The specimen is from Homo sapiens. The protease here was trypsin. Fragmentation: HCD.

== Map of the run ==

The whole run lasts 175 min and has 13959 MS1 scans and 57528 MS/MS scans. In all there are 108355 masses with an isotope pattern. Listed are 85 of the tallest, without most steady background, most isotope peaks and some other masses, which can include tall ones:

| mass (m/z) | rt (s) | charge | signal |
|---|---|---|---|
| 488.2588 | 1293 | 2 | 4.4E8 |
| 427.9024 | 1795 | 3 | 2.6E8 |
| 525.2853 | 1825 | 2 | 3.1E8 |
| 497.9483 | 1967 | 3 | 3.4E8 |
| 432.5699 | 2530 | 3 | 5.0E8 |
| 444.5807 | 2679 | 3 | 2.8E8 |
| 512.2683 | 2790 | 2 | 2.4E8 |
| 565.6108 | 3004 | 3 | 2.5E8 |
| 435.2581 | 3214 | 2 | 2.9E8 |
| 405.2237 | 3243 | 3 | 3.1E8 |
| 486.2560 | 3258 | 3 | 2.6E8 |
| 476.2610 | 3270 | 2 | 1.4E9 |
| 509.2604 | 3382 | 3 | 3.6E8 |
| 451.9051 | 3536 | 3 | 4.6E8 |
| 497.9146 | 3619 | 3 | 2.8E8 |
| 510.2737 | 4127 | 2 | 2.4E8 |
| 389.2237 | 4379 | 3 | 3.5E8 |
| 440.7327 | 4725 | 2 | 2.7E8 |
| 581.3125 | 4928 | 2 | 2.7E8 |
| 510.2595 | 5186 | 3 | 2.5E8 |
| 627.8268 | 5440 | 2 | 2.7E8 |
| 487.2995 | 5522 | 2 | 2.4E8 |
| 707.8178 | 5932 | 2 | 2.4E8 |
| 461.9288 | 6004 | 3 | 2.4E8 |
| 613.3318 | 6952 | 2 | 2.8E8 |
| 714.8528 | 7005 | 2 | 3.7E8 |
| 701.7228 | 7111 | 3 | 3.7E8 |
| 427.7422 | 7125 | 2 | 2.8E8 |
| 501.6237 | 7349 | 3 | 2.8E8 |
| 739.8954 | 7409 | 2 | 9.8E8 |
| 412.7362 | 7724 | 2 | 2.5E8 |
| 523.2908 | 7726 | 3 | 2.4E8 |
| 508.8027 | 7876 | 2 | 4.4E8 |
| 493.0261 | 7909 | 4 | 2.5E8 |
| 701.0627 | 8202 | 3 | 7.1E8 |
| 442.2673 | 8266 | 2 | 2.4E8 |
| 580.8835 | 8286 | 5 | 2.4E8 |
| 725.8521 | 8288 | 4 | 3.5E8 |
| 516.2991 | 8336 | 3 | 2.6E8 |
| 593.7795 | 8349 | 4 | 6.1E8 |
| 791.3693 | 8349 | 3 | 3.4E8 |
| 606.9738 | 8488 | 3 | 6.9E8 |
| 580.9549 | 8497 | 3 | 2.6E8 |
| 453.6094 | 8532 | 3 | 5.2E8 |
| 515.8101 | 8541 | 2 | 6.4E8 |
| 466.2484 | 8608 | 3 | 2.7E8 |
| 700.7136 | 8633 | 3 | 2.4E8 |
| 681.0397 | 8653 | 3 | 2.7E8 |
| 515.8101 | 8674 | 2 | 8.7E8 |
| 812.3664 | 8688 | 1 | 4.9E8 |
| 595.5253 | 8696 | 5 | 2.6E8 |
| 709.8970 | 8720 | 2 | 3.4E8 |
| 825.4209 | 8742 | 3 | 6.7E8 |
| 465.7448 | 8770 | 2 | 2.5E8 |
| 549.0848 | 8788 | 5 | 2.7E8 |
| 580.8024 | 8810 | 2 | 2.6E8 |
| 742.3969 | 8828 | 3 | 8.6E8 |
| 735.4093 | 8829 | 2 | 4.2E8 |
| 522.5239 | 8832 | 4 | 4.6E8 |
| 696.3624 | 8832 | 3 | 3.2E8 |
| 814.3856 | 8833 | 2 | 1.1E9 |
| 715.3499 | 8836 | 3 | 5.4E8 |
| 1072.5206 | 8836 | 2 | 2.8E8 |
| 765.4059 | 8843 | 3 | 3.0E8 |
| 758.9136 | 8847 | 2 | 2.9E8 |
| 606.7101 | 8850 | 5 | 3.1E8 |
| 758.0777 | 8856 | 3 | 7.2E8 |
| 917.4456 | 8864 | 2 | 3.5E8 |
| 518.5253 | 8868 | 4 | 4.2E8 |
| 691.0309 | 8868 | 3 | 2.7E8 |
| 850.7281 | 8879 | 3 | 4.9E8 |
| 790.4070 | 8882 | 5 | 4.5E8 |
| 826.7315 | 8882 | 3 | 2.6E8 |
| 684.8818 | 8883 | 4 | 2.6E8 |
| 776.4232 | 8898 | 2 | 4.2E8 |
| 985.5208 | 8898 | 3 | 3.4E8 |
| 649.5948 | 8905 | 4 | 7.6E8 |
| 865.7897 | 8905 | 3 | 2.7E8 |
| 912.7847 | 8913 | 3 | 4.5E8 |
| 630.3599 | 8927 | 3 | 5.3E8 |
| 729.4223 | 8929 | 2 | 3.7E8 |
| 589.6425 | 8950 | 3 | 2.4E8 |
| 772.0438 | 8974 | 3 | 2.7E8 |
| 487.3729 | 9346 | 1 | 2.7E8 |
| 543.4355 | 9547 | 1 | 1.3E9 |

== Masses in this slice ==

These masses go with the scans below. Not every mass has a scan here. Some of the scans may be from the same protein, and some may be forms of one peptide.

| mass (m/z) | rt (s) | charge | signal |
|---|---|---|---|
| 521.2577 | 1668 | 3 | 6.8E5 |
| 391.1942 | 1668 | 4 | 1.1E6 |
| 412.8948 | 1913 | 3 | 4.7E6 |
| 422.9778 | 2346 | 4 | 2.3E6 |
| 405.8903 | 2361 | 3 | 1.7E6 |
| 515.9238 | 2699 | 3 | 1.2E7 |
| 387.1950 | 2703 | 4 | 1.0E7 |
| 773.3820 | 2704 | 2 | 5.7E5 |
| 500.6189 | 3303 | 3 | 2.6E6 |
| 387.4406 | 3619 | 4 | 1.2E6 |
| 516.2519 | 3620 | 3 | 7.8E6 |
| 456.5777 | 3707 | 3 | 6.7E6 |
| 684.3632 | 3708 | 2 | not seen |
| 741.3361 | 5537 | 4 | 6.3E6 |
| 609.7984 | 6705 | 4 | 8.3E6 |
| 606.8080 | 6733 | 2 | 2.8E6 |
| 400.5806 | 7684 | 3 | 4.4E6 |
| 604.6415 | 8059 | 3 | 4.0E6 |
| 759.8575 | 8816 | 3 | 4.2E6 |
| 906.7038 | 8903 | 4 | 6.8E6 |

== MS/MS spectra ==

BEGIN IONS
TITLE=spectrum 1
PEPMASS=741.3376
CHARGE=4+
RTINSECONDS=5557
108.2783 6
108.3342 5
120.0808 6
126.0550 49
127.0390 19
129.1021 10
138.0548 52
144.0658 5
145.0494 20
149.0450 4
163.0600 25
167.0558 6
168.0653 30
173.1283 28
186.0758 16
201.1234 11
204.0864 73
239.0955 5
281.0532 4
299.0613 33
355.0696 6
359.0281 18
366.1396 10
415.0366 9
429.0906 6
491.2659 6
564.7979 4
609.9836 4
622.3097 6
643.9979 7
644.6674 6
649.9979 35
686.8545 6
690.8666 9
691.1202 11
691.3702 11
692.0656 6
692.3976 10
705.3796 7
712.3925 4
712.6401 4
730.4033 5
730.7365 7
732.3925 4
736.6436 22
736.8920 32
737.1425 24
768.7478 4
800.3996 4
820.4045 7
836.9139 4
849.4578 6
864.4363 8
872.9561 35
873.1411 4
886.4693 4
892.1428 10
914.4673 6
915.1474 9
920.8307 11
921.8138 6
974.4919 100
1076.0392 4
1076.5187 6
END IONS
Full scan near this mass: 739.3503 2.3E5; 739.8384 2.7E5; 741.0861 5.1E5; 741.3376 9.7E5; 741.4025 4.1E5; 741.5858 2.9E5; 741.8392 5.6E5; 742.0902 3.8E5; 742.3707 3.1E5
Identified fragments:
120.0808 imm(F)
129.1021 y1-H2O
138.0548 ox HexNAc fragment
144.0658 ox HexNAc fragment
168.0653 ox HexNAc-2H2O
186.0758 ox HexNAc-H2O
204.0864 ox HexNAc
366.1396 ox HexHexNAc
491.2659 b8++
564.7979 b9++
622.3097 b10++
649.9979 Y1+++
872.9561 Y0++
974.4919 Y1++
1076.0392 Y2++
Possible peptides: {"FKGRDIYTFDGALN[Glycan:HexNAc2Hex5]K selected as M+1": "high, 90%"}
Source protein: Leukocyte surface antigen CD47 (CD47, Q08722)

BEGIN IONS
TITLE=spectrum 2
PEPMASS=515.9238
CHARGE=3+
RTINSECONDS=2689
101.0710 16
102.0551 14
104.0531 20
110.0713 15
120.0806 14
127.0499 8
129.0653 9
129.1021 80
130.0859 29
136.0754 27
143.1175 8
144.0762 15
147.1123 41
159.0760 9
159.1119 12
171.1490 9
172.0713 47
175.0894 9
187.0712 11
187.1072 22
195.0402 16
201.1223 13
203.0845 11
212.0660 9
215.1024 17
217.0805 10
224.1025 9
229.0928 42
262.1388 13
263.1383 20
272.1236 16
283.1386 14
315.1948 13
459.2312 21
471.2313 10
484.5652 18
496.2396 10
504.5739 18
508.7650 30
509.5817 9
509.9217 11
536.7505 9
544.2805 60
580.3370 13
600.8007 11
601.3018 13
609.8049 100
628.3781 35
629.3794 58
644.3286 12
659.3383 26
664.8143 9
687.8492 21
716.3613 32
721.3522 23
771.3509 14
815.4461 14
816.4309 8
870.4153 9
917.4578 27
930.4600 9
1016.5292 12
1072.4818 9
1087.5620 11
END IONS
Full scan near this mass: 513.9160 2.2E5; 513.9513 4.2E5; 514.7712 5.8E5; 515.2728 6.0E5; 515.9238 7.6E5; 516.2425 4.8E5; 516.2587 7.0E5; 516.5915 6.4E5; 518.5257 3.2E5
Identified fragments:
101.0710 GA-CO internal
104.0531 imm(M)
110.0713 imm(H)
120.0806 imm(F)
129.0653 GA internal
129.1021 y1-H2O
130.0859 y1-NH3
144.0762 a2
147.1123 y1
172.0713 b2
175.0894 MA-CO internal
203.0845 MA internal
212.0660 b3-NH3
229.0928 b3
262.1388 y2
459.2312 y8++
496.2396 y4
508.7650 y9++
509.9217 precursor-H2O+++
544.2805 y10++
600.8007 y11-H2O++
601.3018 y11-H2O++ iso1
609.8049 y11++
659.3383 y12++
687.8492 y13++
716.3613 y14++
917.4578 y8
1016.5292 y9
1087.5620 y10
Possible peptides: {"NGGVMAVGARHSFDK": "very high, 99%"}
Source protein: Translational activator of cytochrome c oxidase 1 (TACO1, Q9BSH4)

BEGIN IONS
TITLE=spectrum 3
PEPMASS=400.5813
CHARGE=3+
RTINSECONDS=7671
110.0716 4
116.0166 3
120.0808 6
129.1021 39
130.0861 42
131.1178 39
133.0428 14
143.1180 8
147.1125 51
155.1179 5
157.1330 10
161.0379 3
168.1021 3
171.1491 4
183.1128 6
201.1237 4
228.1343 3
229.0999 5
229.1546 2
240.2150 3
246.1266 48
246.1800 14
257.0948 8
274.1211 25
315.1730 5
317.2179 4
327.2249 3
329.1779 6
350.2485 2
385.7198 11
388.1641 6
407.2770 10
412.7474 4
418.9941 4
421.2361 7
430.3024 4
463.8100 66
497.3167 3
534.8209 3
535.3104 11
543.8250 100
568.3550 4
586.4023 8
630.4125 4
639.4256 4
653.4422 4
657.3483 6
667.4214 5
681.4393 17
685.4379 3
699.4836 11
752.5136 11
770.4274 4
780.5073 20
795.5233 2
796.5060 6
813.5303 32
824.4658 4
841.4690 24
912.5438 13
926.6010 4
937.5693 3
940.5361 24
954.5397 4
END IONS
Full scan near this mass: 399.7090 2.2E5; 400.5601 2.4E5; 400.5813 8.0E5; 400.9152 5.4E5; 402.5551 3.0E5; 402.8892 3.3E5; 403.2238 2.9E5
Identified fragments:
129.1021 y1-H2O
130.0861 y1-NH3
133.0428 imm(C(cam))
147.1125 y1
228.1343 LN internal
229.1546 y2-NH3
246.1266 a2
246.1800 y2
274.1211 b2
317.2179 y3
350.2485 y6++
385.7198 b6++
388.1641 C[Carbamidomethyl]LN internal
430.3024 y4
463.8100 y8++
497.3167 LNIR internal
535.3104 y9-NH3++
543.8250 y9++
586.4023 y5
699.4836 y6
770.4274 b6
796.5060 y7-NH3
813.5303 y7
926.6010 y8
Possible peptides: {"LC[Carbamidomethyl]LNIRLAVK": "very high, 99%"}
Source protein: Translational activator of cytochrome c oxidase 1 (TACO1, Q9BSH4)

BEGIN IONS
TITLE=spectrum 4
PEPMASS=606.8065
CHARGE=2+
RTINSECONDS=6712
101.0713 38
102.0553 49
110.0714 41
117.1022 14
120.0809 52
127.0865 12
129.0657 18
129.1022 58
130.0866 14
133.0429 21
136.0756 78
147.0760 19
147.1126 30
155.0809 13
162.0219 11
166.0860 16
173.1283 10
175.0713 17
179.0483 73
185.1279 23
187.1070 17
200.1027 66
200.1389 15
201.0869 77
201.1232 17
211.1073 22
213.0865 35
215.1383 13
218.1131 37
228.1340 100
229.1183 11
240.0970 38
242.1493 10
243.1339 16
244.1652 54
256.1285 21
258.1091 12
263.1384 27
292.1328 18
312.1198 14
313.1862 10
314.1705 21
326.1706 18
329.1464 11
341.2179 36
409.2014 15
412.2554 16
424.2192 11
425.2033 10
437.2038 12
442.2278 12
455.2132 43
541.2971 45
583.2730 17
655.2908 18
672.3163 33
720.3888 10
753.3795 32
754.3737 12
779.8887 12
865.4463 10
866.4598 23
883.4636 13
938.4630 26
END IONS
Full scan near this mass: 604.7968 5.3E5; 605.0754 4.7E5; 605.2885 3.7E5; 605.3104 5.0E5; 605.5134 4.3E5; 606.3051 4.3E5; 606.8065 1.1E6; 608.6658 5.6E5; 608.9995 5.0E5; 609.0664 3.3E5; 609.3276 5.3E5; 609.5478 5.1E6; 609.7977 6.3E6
Identified fragments:
101.0713 imm(Q)
102.0553 imm(E)
200.1027 y2-H2O
200.1389 a2
201.0869 y2-NH3
211.1073 b2-NH3
218.1131 y2
228.1340 b2
313.1862 QLA internal
314.1705 LAE internal
326.1706 PDL internal
329.1464 y3-H2O
341.2179 b3
412.2554 b4
442.2278 y4-H2O
455.2132 EPDL internal
541.2971 b5
583.2730 PDLEQ internal
655.2908 y6-NH3
672.3163 y6
753.3795 b7
866.4598 b8
Possible peptides: {"VQLAEPDLEQA": "very high, 99%"}
Source protein: Translational activator of cytochrome c oxidase 1 (TACO1, Q9BSH4)

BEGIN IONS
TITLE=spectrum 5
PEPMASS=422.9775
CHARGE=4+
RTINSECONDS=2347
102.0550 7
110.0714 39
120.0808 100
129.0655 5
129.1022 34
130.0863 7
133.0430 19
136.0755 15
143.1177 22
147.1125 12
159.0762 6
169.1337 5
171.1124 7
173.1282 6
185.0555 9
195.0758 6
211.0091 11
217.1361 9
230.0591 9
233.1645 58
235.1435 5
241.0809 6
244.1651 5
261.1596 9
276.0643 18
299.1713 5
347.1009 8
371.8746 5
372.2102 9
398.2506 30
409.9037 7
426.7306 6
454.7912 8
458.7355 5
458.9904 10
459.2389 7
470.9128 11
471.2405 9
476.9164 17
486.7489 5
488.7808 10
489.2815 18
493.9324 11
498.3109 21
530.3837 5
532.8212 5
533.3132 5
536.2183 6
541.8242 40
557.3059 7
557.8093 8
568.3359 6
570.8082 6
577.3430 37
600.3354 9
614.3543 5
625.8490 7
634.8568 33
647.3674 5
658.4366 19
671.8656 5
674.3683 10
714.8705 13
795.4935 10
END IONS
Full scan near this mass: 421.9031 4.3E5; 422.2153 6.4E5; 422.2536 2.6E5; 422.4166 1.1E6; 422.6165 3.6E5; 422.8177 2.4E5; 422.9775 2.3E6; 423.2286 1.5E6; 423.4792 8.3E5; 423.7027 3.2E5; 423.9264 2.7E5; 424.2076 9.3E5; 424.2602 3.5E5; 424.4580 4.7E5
Identified fragments:
110.0714 imm(H)
120.0808 imm(F)
129.1022 y1-H2O
130.0863 y1-NH3
133.0430 imm(C(cam))
147.1125 y1
159.0762 AS internal
233.1645 a2
261.1596 b2
276.0643 C[Carbamidomethyl]D internal
347.1009 C[Carbamidomethyl]DA internal
398.2506 y6++
454.7912 y7++
476.9164 y12+++
498.3109 y8++
532.8212 y9-H2O++
533.3132 y9-NH3++
536.2183 b4
541.8242 y9++
568.3359 y10-H2O++
577.3430 y10++
625.8490 y11-H2O++
634.8568 y11++
658.4366 y5
714.8705 y12++
795.4935 y6
Possible peptides: {"FIC[Carbamidomethyl]DASSLHQVRKK": "very high, 99%"}
Source protein: Translational activator of cytochrome c oxidase 1 (TACO1, Q9BSH4)

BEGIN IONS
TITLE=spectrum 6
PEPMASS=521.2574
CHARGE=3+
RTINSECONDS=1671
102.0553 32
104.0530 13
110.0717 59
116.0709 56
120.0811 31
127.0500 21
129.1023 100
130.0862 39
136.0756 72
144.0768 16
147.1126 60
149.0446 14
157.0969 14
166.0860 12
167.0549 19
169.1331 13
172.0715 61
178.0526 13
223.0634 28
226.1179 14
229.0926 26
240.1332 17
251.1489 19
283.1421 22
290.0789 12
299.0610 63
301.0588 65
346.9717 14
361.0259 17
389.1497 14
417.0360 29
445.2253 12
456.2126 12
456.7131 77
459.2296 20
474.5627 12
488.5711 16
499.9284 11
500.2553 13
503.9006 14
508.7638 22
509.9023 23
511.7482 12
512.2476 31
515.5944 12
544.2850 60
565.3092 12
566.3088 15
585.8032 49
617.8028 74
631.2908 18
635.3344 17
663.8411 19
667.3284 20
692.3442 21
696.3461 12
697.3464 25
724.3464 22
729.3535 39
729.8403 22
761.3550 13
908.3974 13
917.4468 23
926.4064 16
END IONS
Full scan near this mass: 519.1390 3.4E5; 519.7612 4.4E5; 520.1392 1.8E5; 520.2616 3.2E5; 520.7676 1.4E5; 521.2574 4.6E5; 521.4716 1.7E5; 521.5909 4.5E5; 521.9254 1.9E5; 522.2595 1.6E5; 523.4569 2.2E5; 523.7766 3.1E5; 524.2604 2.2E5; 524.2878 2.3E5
Relative to scan 2, the neutral mass is about 16.00 Da heavier. Recurring here: that scan's b2, b3, y1, y8, y8++, y9++ and y10++. Moved by the same mass, divided by the ion's charge: that scan's y11++ to 617.8028, y12++ to 667.3284, y14++ to 724.3464.
Identified fragments:
104.0530 imm(M)
110.0717 imm(H)
120.0811 imm(F)
129.1023 y1-H2O
130.0862 y1-NH3
144.0768 a2
147.1126 y1
172.0715 b2
229.0926 b3
445.2253 y12+++
456.7131 b10-NH3++
459.2296 y8++
500.2553 y9-NH3++
508.7638 y9++
544.2850 y10++
585.8032 y11-CH4SO++
617.8028 y11++
635.3344 y12-CH4SO++
667.3284 y12++
724.3464 y14++
917.4468 y8
Possible peptides: {"NGGVM[Oxidation]AVGARHSFDK": "very high, 99%"}
Source protein: Translational activator of cytochrome c oxidase 1 (TACO1, Q9BSH4)

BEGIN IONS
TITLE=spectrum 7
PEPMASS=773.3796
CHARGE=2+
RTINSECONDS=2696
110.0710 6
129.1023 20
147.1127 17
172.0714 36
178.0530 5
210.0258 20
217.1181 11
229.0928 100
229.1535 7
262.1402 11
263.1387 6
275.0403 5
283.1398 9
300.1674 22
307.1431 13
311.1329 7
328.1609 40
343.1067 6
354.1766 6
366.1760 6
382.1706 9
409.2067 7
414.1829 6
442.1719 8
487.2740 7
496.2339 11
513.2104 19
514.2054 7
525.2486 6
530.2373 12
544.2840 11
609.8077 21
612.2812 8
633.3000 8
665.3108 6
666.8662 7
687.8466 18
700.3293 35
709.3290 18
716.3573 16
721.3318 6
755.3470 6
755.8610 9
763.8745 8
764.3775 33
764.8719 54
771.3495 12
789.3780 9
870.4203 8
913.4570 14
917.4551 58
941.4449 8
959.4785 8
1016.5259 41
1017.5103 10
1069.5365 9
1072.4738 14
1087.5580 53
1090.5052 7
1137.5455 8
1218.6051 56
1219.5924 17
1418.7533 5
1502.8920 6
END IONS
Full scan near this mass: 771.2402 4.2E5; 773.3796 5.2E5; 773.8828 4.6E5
Same neutral mass as scan 2, in a different charge state and at about the same time. The peaks in common include scan 2's y4, y8, y9, y10, y10++, y11++, y13++ and y14++.
Identified fragments:
110.0710 imm(H)
129.1023 y1-H2O
147.1127 y1
172.0714 b2
229.0928 b3
262.1402 y2
300.1674 a4
311.1329 b4-NH3
328.1609 b4
409.2067 y3
442.1719 b5-NH3
496.2339 y4
513.2104 b6-NH3
530.2373 b6
544.2840 y10++
609.8077 y11++
612.2812 b7-NH3
633.3000 y5
687.8466 y13++
700.3293 b14++
716.3573 y14++
764.3775 precursor-H2O++
764.8719 precursor-NH3++
913.4570 b10
917.4551 y8
1016.5259 y9
1069.5365 y10-H2O
1087.5580 y10
1137.5455 b12
1218.6051 y11
Possible peptides: {"NGGVMAVGARHSFDK": "very high, 99%"}
Source protein: Translational activator of cytochrome c oxidase 1 (TACO1, Q9BSH4)

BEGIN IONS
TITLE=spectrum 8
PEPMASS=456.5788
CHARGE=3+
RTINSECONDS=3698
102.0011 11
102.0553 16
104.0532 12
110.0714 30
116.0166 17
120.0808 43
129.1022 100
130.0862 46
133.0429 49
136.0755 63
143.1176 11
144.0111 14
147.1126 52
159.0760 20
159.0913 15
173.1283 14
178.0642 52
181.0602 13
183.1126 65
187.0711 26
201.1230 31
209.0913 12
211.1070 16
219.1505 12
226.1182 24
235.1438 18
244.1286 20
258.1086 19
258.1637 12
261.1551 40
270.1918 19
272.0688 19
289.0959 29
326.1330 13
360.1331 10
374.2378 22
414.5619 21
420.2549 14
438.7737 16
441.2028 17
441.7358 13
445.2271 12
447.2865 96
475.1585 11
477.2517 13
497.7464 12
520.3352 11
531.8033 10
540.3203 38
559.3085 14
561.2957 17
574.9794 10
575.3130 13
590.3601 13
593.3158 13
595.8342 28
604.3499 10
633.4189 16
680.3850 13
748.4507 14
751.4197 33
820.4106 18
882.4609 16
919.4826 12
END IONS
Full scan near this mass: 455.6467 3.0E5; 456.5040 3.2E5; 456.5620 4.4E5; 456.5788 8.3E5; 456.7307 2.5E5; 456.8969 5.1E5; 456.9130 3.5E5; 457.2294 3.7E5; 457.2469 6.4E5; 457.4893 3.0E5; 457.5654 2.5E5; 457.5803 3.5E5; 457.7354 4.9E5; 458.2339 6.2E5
Identified fragments:
110.0714 imm(H)
129.1022 y1-H2O
130.0862 y1-NH3
133.0429 a1
147.1126 y1
244.1286 y2-NH3
261.1551 y2
272.0688 b2-NH3
289.0959 b2
360.1331 b3
374.2378 y3
438.7737 y7-NH3++
441.2028 b7++
447.2865 y7++
475.1585 b4
497.7464 b8++
520.3352 IRHI internal
531.8033 y9-NH3++
540.3203 y9++
595.8342 y10-NH3++
604.3499 y10++
Possible peptides: {"C[Carbamidomethyl]QADIRHILNK": "very high, 99%"}
Source protein: Translational activator of cytochrome c oxidase 1 (TACO1, Q9BSH4)

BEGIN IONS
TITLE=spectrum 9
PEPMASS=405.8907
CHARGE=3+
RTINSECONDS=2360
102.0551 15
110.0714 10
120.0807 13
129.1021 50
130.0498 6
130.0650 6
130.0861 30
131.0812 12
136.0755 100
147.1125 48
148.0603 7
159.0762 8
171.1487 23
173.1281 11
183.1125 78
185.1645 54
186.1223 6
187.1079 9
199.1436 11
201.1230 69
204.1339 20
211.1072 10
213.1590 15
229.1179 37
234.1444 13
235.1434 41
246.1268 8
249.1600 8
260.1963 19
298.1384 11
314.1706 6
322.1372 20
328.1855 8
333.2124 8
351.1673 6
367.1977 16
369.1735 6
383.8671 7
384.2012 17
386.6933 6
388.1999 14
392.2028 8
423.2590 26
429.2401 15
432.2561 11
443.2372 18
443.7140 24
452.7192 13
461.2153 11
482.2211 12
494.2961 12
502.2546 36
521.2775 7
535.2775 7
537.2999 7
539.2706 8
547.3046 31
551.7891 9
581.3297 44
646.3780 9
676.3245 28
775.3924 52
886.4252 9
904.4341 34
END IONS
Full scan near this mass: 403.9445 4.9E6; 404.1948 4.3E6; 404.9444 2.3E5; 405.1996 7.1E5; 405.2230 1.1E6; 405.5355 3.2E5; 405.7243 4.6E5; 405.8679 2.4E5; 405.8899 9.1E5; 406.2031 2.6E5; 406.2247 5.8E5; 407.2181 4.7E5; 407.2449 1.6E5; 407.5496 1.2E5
Identified fragments:
102.0551 imm(E)
129.1021 y1-H2O
130.0861 y1-NH3
147.1125 y1
185.1645 a2
213.1590 b2
328.1855 VVE internal
388.1999 y6++
423.2590 b4-H2O
432.2561 y3
443.7140 y7-H2O++
452.7192 y7++
502.2546 y8++
535.2775 b9++
551.7891 y9++
676.3245 y5
775.3924 y6
886.4252 y7-H2O
904.4341 y7
Possible peptides: {"IVVEVEDREK": "very high, 99%"}
Source protein: Translational activator of cytochrome c oxidase 1 (TACO1, Q9BSH4)

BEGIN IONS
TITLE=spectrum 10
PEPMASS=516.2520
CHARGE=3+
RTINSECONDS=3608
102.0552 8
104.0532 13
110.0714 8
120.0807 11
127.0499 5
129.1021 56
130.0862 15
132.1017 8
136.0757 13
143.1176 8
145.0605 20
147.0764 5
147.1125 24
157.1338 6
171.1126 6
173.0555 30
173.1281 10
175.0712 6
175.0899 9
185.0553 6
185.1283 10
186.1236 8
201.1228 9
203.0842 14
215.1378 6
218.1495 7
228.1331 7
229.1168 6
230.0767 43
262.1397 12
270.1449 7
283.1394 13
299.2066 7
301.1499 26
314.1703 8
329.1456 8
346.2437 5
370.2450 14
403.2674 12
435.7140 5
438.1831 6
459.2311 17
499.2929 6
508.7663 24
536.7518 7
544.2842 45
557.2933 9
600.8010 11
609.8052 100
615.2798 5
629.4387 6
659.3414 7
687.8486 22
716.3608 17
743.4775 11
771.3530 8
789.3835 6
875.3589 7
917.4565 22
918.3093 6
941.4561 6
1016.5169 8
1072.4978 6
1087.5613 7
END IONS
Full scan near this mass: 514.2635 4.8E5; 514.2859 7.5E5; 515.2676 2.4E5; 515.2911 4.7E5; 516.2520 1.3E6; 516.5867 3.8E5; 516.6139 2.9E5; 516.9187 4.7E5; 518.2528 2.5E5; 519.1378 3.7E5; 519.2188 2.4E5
Relative to scan 2, the neutral mass is about 0.98 Da heavier. Recurring here: that scan's y9, y9++, y10, y10++, y11++, y12++, y13++ and y14++. Moved by the same mass: scan 2's b2 to 173.0555, b3 to 230.0767.
Identified fragments:
104.0532 imm(M)
110.0714 imm(H)
120.0807 imm(F)
129.1021 y1-H2O
130.0862 y1-NH3
143.1176 AV-CO internal
145.0605 a2
147.1125 y1
171.1126 AV internal
173.0555 b2
175.0899 MA-CO internal
203.0842 MA internal
228.1331 AVG internal
230.0767 b3
262.1397 y2
301.1499 a4
329.1456 b4
459.2311 y8++
508.7663 y9++
544.2842 y10++
600.8010 y11-H2O++
609.8052 y11++
659.3414 y12++
687.8486 y13++
716.3608 y14++
917.4565 y8
1016.5169 y9
1087.5613 y10
Possible peptides: {"N[Deamidated]GGVMAVGARHSFDK": "very high, 99%"}
Source protein: Translational activator of cytochrome c oxidase 1 (TACO1, Q9BSH4)

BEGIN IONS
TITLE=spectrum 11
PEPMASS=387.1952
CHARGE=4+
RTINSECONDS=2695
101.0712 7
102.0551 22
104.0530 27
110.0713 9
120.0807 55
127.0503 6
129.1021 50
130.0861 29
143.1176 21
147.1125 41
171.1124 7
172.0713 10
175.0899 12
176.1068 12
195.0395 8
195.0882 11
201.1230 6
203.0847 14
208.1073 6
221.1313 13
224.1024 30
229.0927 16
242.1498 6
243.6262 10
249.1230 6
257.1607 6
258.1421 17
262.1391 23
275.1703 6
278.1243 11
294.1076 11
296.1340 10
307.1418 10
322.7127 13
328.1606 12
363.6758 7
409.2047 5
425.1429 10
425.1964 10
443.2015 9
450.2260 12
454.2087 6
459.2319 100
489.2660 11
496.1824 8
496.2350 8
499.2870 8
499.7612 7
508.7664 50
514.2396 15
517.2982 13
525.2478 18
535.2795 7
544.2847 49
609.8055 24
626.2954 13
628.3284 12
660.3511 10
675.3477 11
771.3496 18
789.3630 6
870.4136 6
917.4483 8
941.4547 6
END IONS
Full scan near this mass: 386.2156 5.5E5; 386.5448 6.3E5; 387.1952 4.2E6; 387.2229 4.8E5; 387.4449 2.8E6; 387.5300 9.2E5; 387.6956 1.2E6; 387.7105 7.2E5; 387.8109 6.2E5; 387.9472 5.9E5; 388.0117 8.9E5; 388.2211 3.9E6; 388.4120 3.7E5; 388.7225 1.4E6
Same neutral mass as scan 2, at another charge and at about the same time. The peaks in common include that scan's y1, y2, y4, y8, y8++, y9++, y10++ and y11++.
Identified fragments:
104.0530 imm(M)
110.0713 imm(H)
120.0807 imm(F)
129.1021 y1-H2O
130.0861 y1-NH3
143.1176 AV-CO internal
147.1125 y1
171.1124 AV internal
172.0713 b2
175.0899 MA-CO internal
203.0847 MA internal
229.0927 b3
262.1391 y2
328.1606 b4
409.2047 y3
450.2260 y8-H2O++
459.2319 y8++
496.2350 y4
499.7612 y9-H2O++
508.7664 y9++
535.2795 y10-H2O++
544.2847 y10++
609.8055 y11++
917.4483 y8
Possible peptides: {"NGGVMAVGARHSFDK": "very high, 99%"}
Source protein: Translational activator of cytochrome c oxidase 1 (TACO1, Q9BSH4)
Further peaks fit a co-eluting peptide: GHTFAEELQK, charge 3, m/z 387.20; its peaks: b2 195.0882, y2 275.1703, b3 296.1340, b4 443.2015, b5 514.2396, y4 517.2982

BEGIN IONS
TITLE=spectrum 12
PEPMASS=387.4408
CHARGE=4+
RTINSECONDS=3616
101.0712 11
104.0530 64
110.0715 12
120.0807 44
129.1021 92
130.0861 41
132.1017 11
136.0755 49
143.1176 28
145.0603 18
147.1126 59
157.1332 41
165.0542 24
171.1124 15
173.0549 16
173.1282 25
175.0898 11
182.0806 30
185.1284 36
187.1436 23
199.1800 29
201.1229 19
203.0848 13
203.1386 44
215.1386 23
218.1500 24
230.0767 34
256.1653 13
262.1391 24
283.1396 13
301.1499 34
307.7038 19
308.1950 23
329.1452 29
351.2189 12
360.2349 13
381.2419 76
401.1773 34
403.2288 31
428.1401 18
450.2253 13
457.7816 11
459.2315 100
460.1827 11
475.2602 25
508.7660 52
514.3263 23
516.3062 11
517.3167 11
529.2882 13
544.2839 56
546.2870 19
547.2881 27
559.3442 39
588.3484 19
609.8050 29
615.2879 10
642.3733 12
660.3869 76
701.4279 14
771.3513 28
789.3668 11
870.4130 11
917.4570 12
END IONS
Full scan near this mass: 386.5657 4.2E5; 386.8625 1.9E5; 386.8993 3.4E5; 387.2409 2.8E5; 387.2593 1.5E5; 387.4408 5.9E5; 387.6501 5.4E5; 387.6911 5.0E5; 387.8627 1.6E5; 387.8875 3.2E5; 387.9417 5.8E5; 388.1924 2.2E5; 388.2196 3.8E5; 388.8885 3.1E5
Same neutral mass as scan 10, in a different charge state and at about the same time. Shared peaks include scan 10's b4, y1, y2, y8, y8++, y9++, y10++ and y11++.
Identified fragments:
104.0530 imm(M)
110.0715 imm(H)
120.0807 imm(F)
129.1021 y1-H2O
130.0861 y1-NH3
145.0603 a2
147.1126 y1
173.0549 b2
230.0767 b3
262.1391 y2
301.1499 a4
329.1452 b4
450.2253 y8-H2O++
459.2315 y8++
460.1827 b5
508.7660 y9++
544.2839 y10++
609.8050 y11++
615.2879 y5-H2O
917.4570 y8
Possible peptides: {"N[Deamidated]GGVMAVGARHSFDK": "high, 95%"}
Source protein: Translational activator of cytochrome c oxidase 1 (TACO1, Q9BSH4)

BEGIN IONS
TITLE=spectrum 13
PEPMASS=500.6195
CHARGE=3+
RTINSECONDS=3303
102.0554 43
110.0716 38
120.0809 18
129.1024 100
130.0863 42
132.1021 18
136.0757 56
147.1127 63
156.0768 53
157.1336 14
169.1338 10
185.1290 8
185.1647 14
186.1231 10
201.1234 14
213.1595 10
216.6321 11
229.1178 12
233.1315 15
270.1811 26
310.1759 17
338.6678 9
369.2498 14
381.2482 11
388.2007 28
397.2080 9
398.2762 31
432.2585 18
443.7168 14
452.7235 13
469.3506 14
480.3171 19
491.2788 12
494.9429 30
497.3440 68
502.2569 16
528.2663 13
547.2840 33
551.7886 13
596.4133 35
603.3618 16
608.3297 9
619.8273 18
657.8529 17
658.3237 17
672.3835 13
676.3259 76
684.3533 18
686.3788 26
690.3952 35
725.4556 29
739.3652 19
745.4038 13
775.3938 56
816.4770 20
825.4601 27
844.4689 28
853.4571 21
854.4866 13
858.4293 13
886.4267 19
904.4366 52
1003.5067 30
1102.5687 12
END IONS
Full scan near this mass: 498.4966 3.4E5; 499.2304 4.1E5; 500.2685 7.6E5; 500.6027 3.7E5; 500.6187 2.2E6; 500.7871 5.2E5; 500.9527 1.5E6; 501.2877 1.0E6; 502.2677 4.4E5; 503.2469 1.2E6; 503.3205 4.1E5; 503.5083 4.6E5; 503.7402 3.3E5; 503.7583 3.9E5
Relative to scan 9, the neutral mass is about 284.19 Da heavier. Recurring here: scan 9's y3, y5, y6, y6++, y7, y7++, y8++ and y9++. Shifted by that mass: that scan's b2 to 497.3440 (b5 here).
Identified fragments:
102.0554 imm(E)
129.1024 y1-H2O
130.0863 y1-NH3
147.1127 y1
185.1647 VI-CO internal
186.1231 b2
201.1234 VE-CO internal
213.1595 VI internal
216.6321 y3++
229.1178 VE internal
270.1811 GVI internal
338.6678 y5++
369.2498 GVIV internal
381.2482 b4-NH3
388.2007 y6++
398.2762 b4
432.2585 y3
443.7168 y7-H2O++
452.7235 y7++
469.3506 a5
480.3171 b5-NH3
494.9429 precursor-NH3+++
497.3440 b5
502.2569 y8++
547.2840 y4
551.7886 y9++
596.4133 b6
608.3297 y10++
676.3259 y5
686.3788 y12++
725.4556 b7
775.3938 y6
886.4267 y7-H2O
904.4366 y7
1003.5067 y8
1102.5687 y9
Possible peptides: {"KGVIVVEVEDREK": "very high, 99%"}
Source protein: Translational activator of cytochrome c oxidase 1 (TACO1, Q9BSH4)

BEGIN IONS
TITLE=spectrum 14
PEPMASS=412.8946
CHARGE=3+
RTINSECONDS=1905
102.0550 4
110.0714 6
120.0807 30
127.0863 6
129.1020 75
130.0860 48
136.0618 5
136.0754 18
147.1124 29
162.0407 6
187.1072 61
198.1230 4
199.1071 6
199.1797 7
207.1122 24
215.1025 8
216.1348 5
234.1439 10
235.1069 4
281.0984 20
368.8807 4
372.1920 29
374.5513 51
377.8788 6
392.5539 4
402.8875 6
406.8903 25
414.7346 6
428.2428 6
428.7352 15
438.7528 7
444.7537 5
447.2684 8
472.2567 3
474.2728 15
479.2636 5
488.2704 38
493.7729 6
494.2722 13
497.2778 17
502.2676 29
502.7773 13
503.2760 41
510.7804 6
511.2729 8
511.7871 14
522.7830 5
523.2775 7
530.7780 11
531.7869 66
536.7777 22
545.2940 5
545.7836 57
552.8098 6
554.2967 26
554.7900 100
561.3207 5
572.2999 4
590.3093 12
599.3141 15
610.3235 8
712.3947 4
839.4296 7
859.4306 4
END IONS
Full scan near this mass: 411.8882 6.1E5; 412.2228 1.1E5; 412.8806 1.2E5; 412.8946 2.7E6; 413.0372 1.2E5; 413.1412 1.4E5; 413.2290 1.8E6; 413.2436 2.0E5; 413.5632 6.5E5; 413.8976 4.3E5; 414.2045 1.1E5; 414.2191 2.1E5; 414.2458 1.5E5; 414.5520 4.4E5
Identified fragments:
102.0550 imm(E)
120.0807 imm(F)
129.1020 y1-H2O
130.0860 y1-NH3
147.1124 y1
187.1072 a2
207.1122 FS-CO internal
215.1025 b2
216.1348 y2-H2O
234.1439 y2
235.1069 FS internal
372.1920 b6++
374.5513 y9+++
406.8903 precursor-H2O+++
428.7352 b7++
438.7528 y7-NH3++
447.2684 y7++
502.2676 b8++
503.2760 y8-NH3++
511.7871 y8++
536.7777 b9-H2O++
545.7836 b9++
552.8098 y9-NH3++
561.3207 y9++
839.4296 b7-NH3
Possible peptides: {"DVERSRIFSK": "very high, 99%"}
Source protein: Translational activator of cytochrome c oxidase 1 (TACO1, Q9BSH4)

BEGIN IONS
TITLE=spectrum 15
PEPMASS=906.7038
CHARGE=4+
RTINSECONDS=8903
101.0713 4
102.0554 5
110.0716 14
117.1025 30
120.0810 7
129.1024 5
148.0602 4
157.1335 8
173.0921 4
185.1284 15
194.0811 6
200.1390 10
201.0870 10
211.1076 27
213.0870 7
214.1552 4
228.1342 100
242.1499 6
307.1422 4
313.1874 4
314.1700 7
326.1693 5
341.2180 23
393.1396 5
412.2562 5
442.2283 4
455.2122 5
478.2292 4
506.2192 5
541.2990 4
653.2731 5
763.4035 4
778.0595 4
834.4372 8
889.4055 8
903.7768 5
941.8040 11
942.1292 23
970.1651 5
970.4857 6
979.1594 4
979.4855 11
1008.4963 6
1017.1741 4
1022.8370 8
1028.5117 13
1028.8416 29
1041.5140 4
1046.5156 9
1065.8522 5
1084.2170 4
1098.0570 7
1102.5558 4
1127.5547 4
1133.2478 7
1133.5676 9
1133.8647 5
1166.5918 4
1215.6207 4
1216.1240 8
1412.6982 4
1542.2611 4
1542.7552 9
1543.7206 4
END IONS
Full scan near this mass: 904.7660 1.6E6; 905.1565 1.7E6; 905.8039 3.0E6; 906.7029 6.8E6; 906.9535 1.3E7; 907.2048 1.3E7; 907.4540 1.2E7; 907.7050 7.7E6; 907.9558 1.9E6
Compared with scan 4, this peptide measures about 2411.19 Da heavier. Shared peaks include that scan's b2, b3, b4 and b5.
Identified fragments:
101.0713 imm(Q)
102.0554 imm(E)
110.0716 imm(H)
148.0602 y1
200.1390 a2
211.1076 b2-NH3
228.1342 b2
313.1874 QLA internal
314.1700 LAE internal
326.1693 PDL internal
341.2180 b3
393.1396 YDN internal
412.2562 b4
442.2283 QLAE internal
455.2122 EPDL internal
541.2990 b5
653.2731 y5
889.4055 y7
1028.5117 y27+++
1028.8416 y27+++ iso1
1046.5156 y18-NH3++
1102.5558 y19-H2O++
1215.6207 y21++
1216.1240 y21++ iso1
1542.2611 y27++
1542.7552 y27++ iso1
Possible peptides: {"VQLAEPDLEQAAHLIQALSNHEDVIHVYDNIE": "high, 90%"}
Source protein: Translational activator of cytochrome c oxidase 1 (TACO1, Q9BSH4)

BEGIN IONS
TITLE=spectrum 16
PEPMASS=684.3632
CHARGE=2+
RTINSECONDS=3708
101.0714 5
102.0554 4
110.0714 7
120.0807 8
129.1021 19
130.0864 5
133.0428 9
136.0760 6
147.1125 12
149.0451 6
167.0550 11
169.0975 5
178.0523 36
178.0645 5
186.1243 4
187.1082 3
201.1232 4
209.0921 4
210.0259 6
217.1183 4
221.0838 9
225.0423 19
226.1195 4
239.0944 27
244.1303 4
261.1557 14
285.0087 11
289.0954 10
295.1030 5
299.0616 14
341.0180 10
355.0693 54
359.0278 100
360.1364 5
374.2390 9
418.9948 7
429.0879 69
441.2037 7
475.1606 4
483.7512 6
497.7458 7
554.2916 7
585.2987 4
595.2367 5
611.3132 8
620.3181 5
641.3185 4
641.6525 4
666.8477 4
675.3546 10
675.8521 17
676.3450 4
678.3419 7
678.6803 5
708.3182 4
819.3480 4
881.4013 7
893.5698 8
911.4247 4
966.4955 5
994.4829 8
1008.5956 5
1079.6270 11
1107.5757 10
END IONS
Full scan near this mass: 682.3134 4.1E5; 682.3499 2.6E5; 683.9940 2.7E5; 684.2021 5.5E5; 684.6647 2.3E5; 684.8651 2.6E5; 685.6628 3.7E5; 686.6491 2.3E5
The same neutral mass as scan 8, in a different charge state and at about the same time. Shared peaks include that scan's b2, b3, b4, b7++, b8++, y1, y2 and y3.
Identified fragments:
101.0714 imm(Q)
110.0714 imm(H)
129.1021 y1-H2O
130.0864 y1-NH3
133.0428 a1
147.1125 y1
244.1303 y2-NH3
261.1557 y2
289.0954 b2
360.1364 b3
374.2390 y3
441.2037 b7++
475.1606 b4
497.7458 b8++
554.2916 b9++
611.3132 b10++
675.3546 precursor-H2O++
675.8521 precursor-NH3++
881.4013 b7
893.5698 y7
966.4955 a8
994.4829 b8
1008.5956 y8
1079.6270 y9
1107.5757 b9
Possible peptides: {"C[Carbamidomethyl]QADIRHILNK": "very high, 99%"}
Source protein: Translational activator of cytochrome c oxidase 1 (TACO1, Q9BSH4)

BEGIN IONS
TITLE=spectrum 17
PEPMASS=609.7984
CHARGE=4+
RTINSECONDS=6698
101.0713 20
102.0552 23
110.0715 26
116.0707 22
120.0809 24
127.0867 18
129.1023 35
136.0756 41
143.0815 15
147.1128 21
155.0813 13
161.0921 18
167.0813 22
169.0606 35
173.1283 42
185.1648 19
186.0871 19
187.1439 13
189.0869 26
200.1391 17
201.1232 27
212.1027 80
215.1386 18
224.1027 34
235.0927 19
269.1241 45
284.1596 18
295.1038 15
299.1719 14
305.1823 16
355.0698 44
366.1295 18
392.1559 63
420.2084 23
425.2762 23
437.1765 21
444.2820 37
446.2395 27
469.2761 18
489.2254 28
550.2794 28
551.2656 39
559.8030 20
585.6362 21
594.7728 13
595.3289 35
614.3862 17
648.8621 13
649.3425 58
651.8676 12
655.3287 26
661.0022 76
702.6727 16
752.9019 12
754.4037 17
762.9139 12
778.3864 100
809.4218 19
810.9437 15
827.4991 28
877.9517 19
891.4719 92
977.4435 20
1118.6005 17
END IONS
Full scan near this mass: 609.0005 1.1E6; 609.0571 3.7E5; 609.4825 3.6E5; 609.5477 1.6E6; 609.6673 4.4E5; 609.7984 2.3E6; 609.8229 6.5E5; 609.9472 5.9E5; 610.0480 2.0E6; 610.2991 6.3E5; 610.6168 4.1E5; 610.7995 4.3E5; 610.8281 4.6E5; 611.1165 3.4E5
Identified fragments:
102.0552 a1
110.0715 imm(H)
129.1023 y1-H2O
147.1128 y1
169.0606 b2-H2O
212.1027 GGP internal
269.1241 GPN internal
299.1719 NLA internal
437.1765 b5-H2O
446.2395 y7++
550.2794 y4
559.8030 y9++
585.6362 y15+++
649.3425 y5
651.8676 y11++
661.0022 y17+++
778.3864 y6
809.4218 y14++
877.9517 y15++
891.4719 y7
1118.6005 y9
Possible peptides: {"EGGPNPEHNSNLANILEVC[Carbamidomethyl]RSK selected as M+1": "very high, 99%"}
Source protein: Translational activator of cytochrome c oxidase 1 (TACO1, Q9BSH4)

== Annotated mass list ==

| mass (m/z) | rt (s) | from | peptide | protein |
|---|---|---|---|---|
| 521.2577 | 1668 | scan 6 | NGGVM[Oxidation]AVGARHSFDK | TACO1 |
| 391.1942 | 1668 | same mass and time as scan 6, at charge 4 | NGGVM[Oxidation]AVGARHSFDK | TACO1 |
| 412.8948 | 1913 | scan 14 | DVERSRIFSK | TACO1 |
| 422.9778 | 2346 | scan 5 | FIC[Carbamidomethyl]DASSLHQVRKK | TACO1 |
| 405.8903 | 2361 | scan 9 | IVVEVEDREK | TACO1 |
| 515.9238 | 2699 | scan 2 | NGGVMAVGARHSFDK | TACO1 |
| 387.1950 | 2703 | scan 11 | NGGVMAVGARHSFDK | TACO1 |
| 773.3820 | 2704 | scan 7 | NGGVMAVGARHSFDK | TACO1 |
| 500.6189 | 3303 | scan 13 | KGVIVVEVEDREK | TACO1 |
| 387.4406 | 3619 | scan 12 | N[Deamidated]GGVMAVGARHSFDK | TACO1 |
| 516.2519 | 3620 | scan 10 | N[Deamidated]GGVMAVGARHSFDK | TACO1 |
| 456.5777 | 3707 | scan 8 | C[Carbamidomethyl]QADIRHILNK | TACO1 |
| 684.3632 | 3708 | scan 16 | C[Carbamidomethyl]QADIRHILNK | TACO1 |
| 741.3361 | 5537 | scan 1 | FKGRDIYTFDGALN[Glycan:HexNAc2Hex5]K selected as M+1 | CD47 |
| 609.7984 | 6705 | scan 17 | EGGPNPEHNSNLANILEVC[Carbamidomethyl]RSK selected as M+1 | TACO1 |
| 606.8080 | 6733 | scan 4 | VQLAEPDLEQA | TACO1 |
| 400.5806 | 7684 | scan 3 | LC[Carbamidomethyl]LNIRLAVK | TACO1 |
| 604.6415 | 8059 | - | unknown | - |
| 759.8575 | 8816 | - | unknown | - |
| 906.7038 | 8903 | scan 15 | VQLAEPDLEQAAHLIQALSNHEDVIHVYDNIE | TACO1 |

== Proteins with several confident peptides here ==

- Scans 2, 3, 4, 5, 6, 7, 8, 9, 10, 11, 12, 13, 14, 15, 16 and 17: 10 peptides of Translational activator of cytochrome c oxidase 1 (TACO1, Q9BSH4). These scans cover residues 74-115, 160-198, 232-245 and 266-297 of its 297 residues.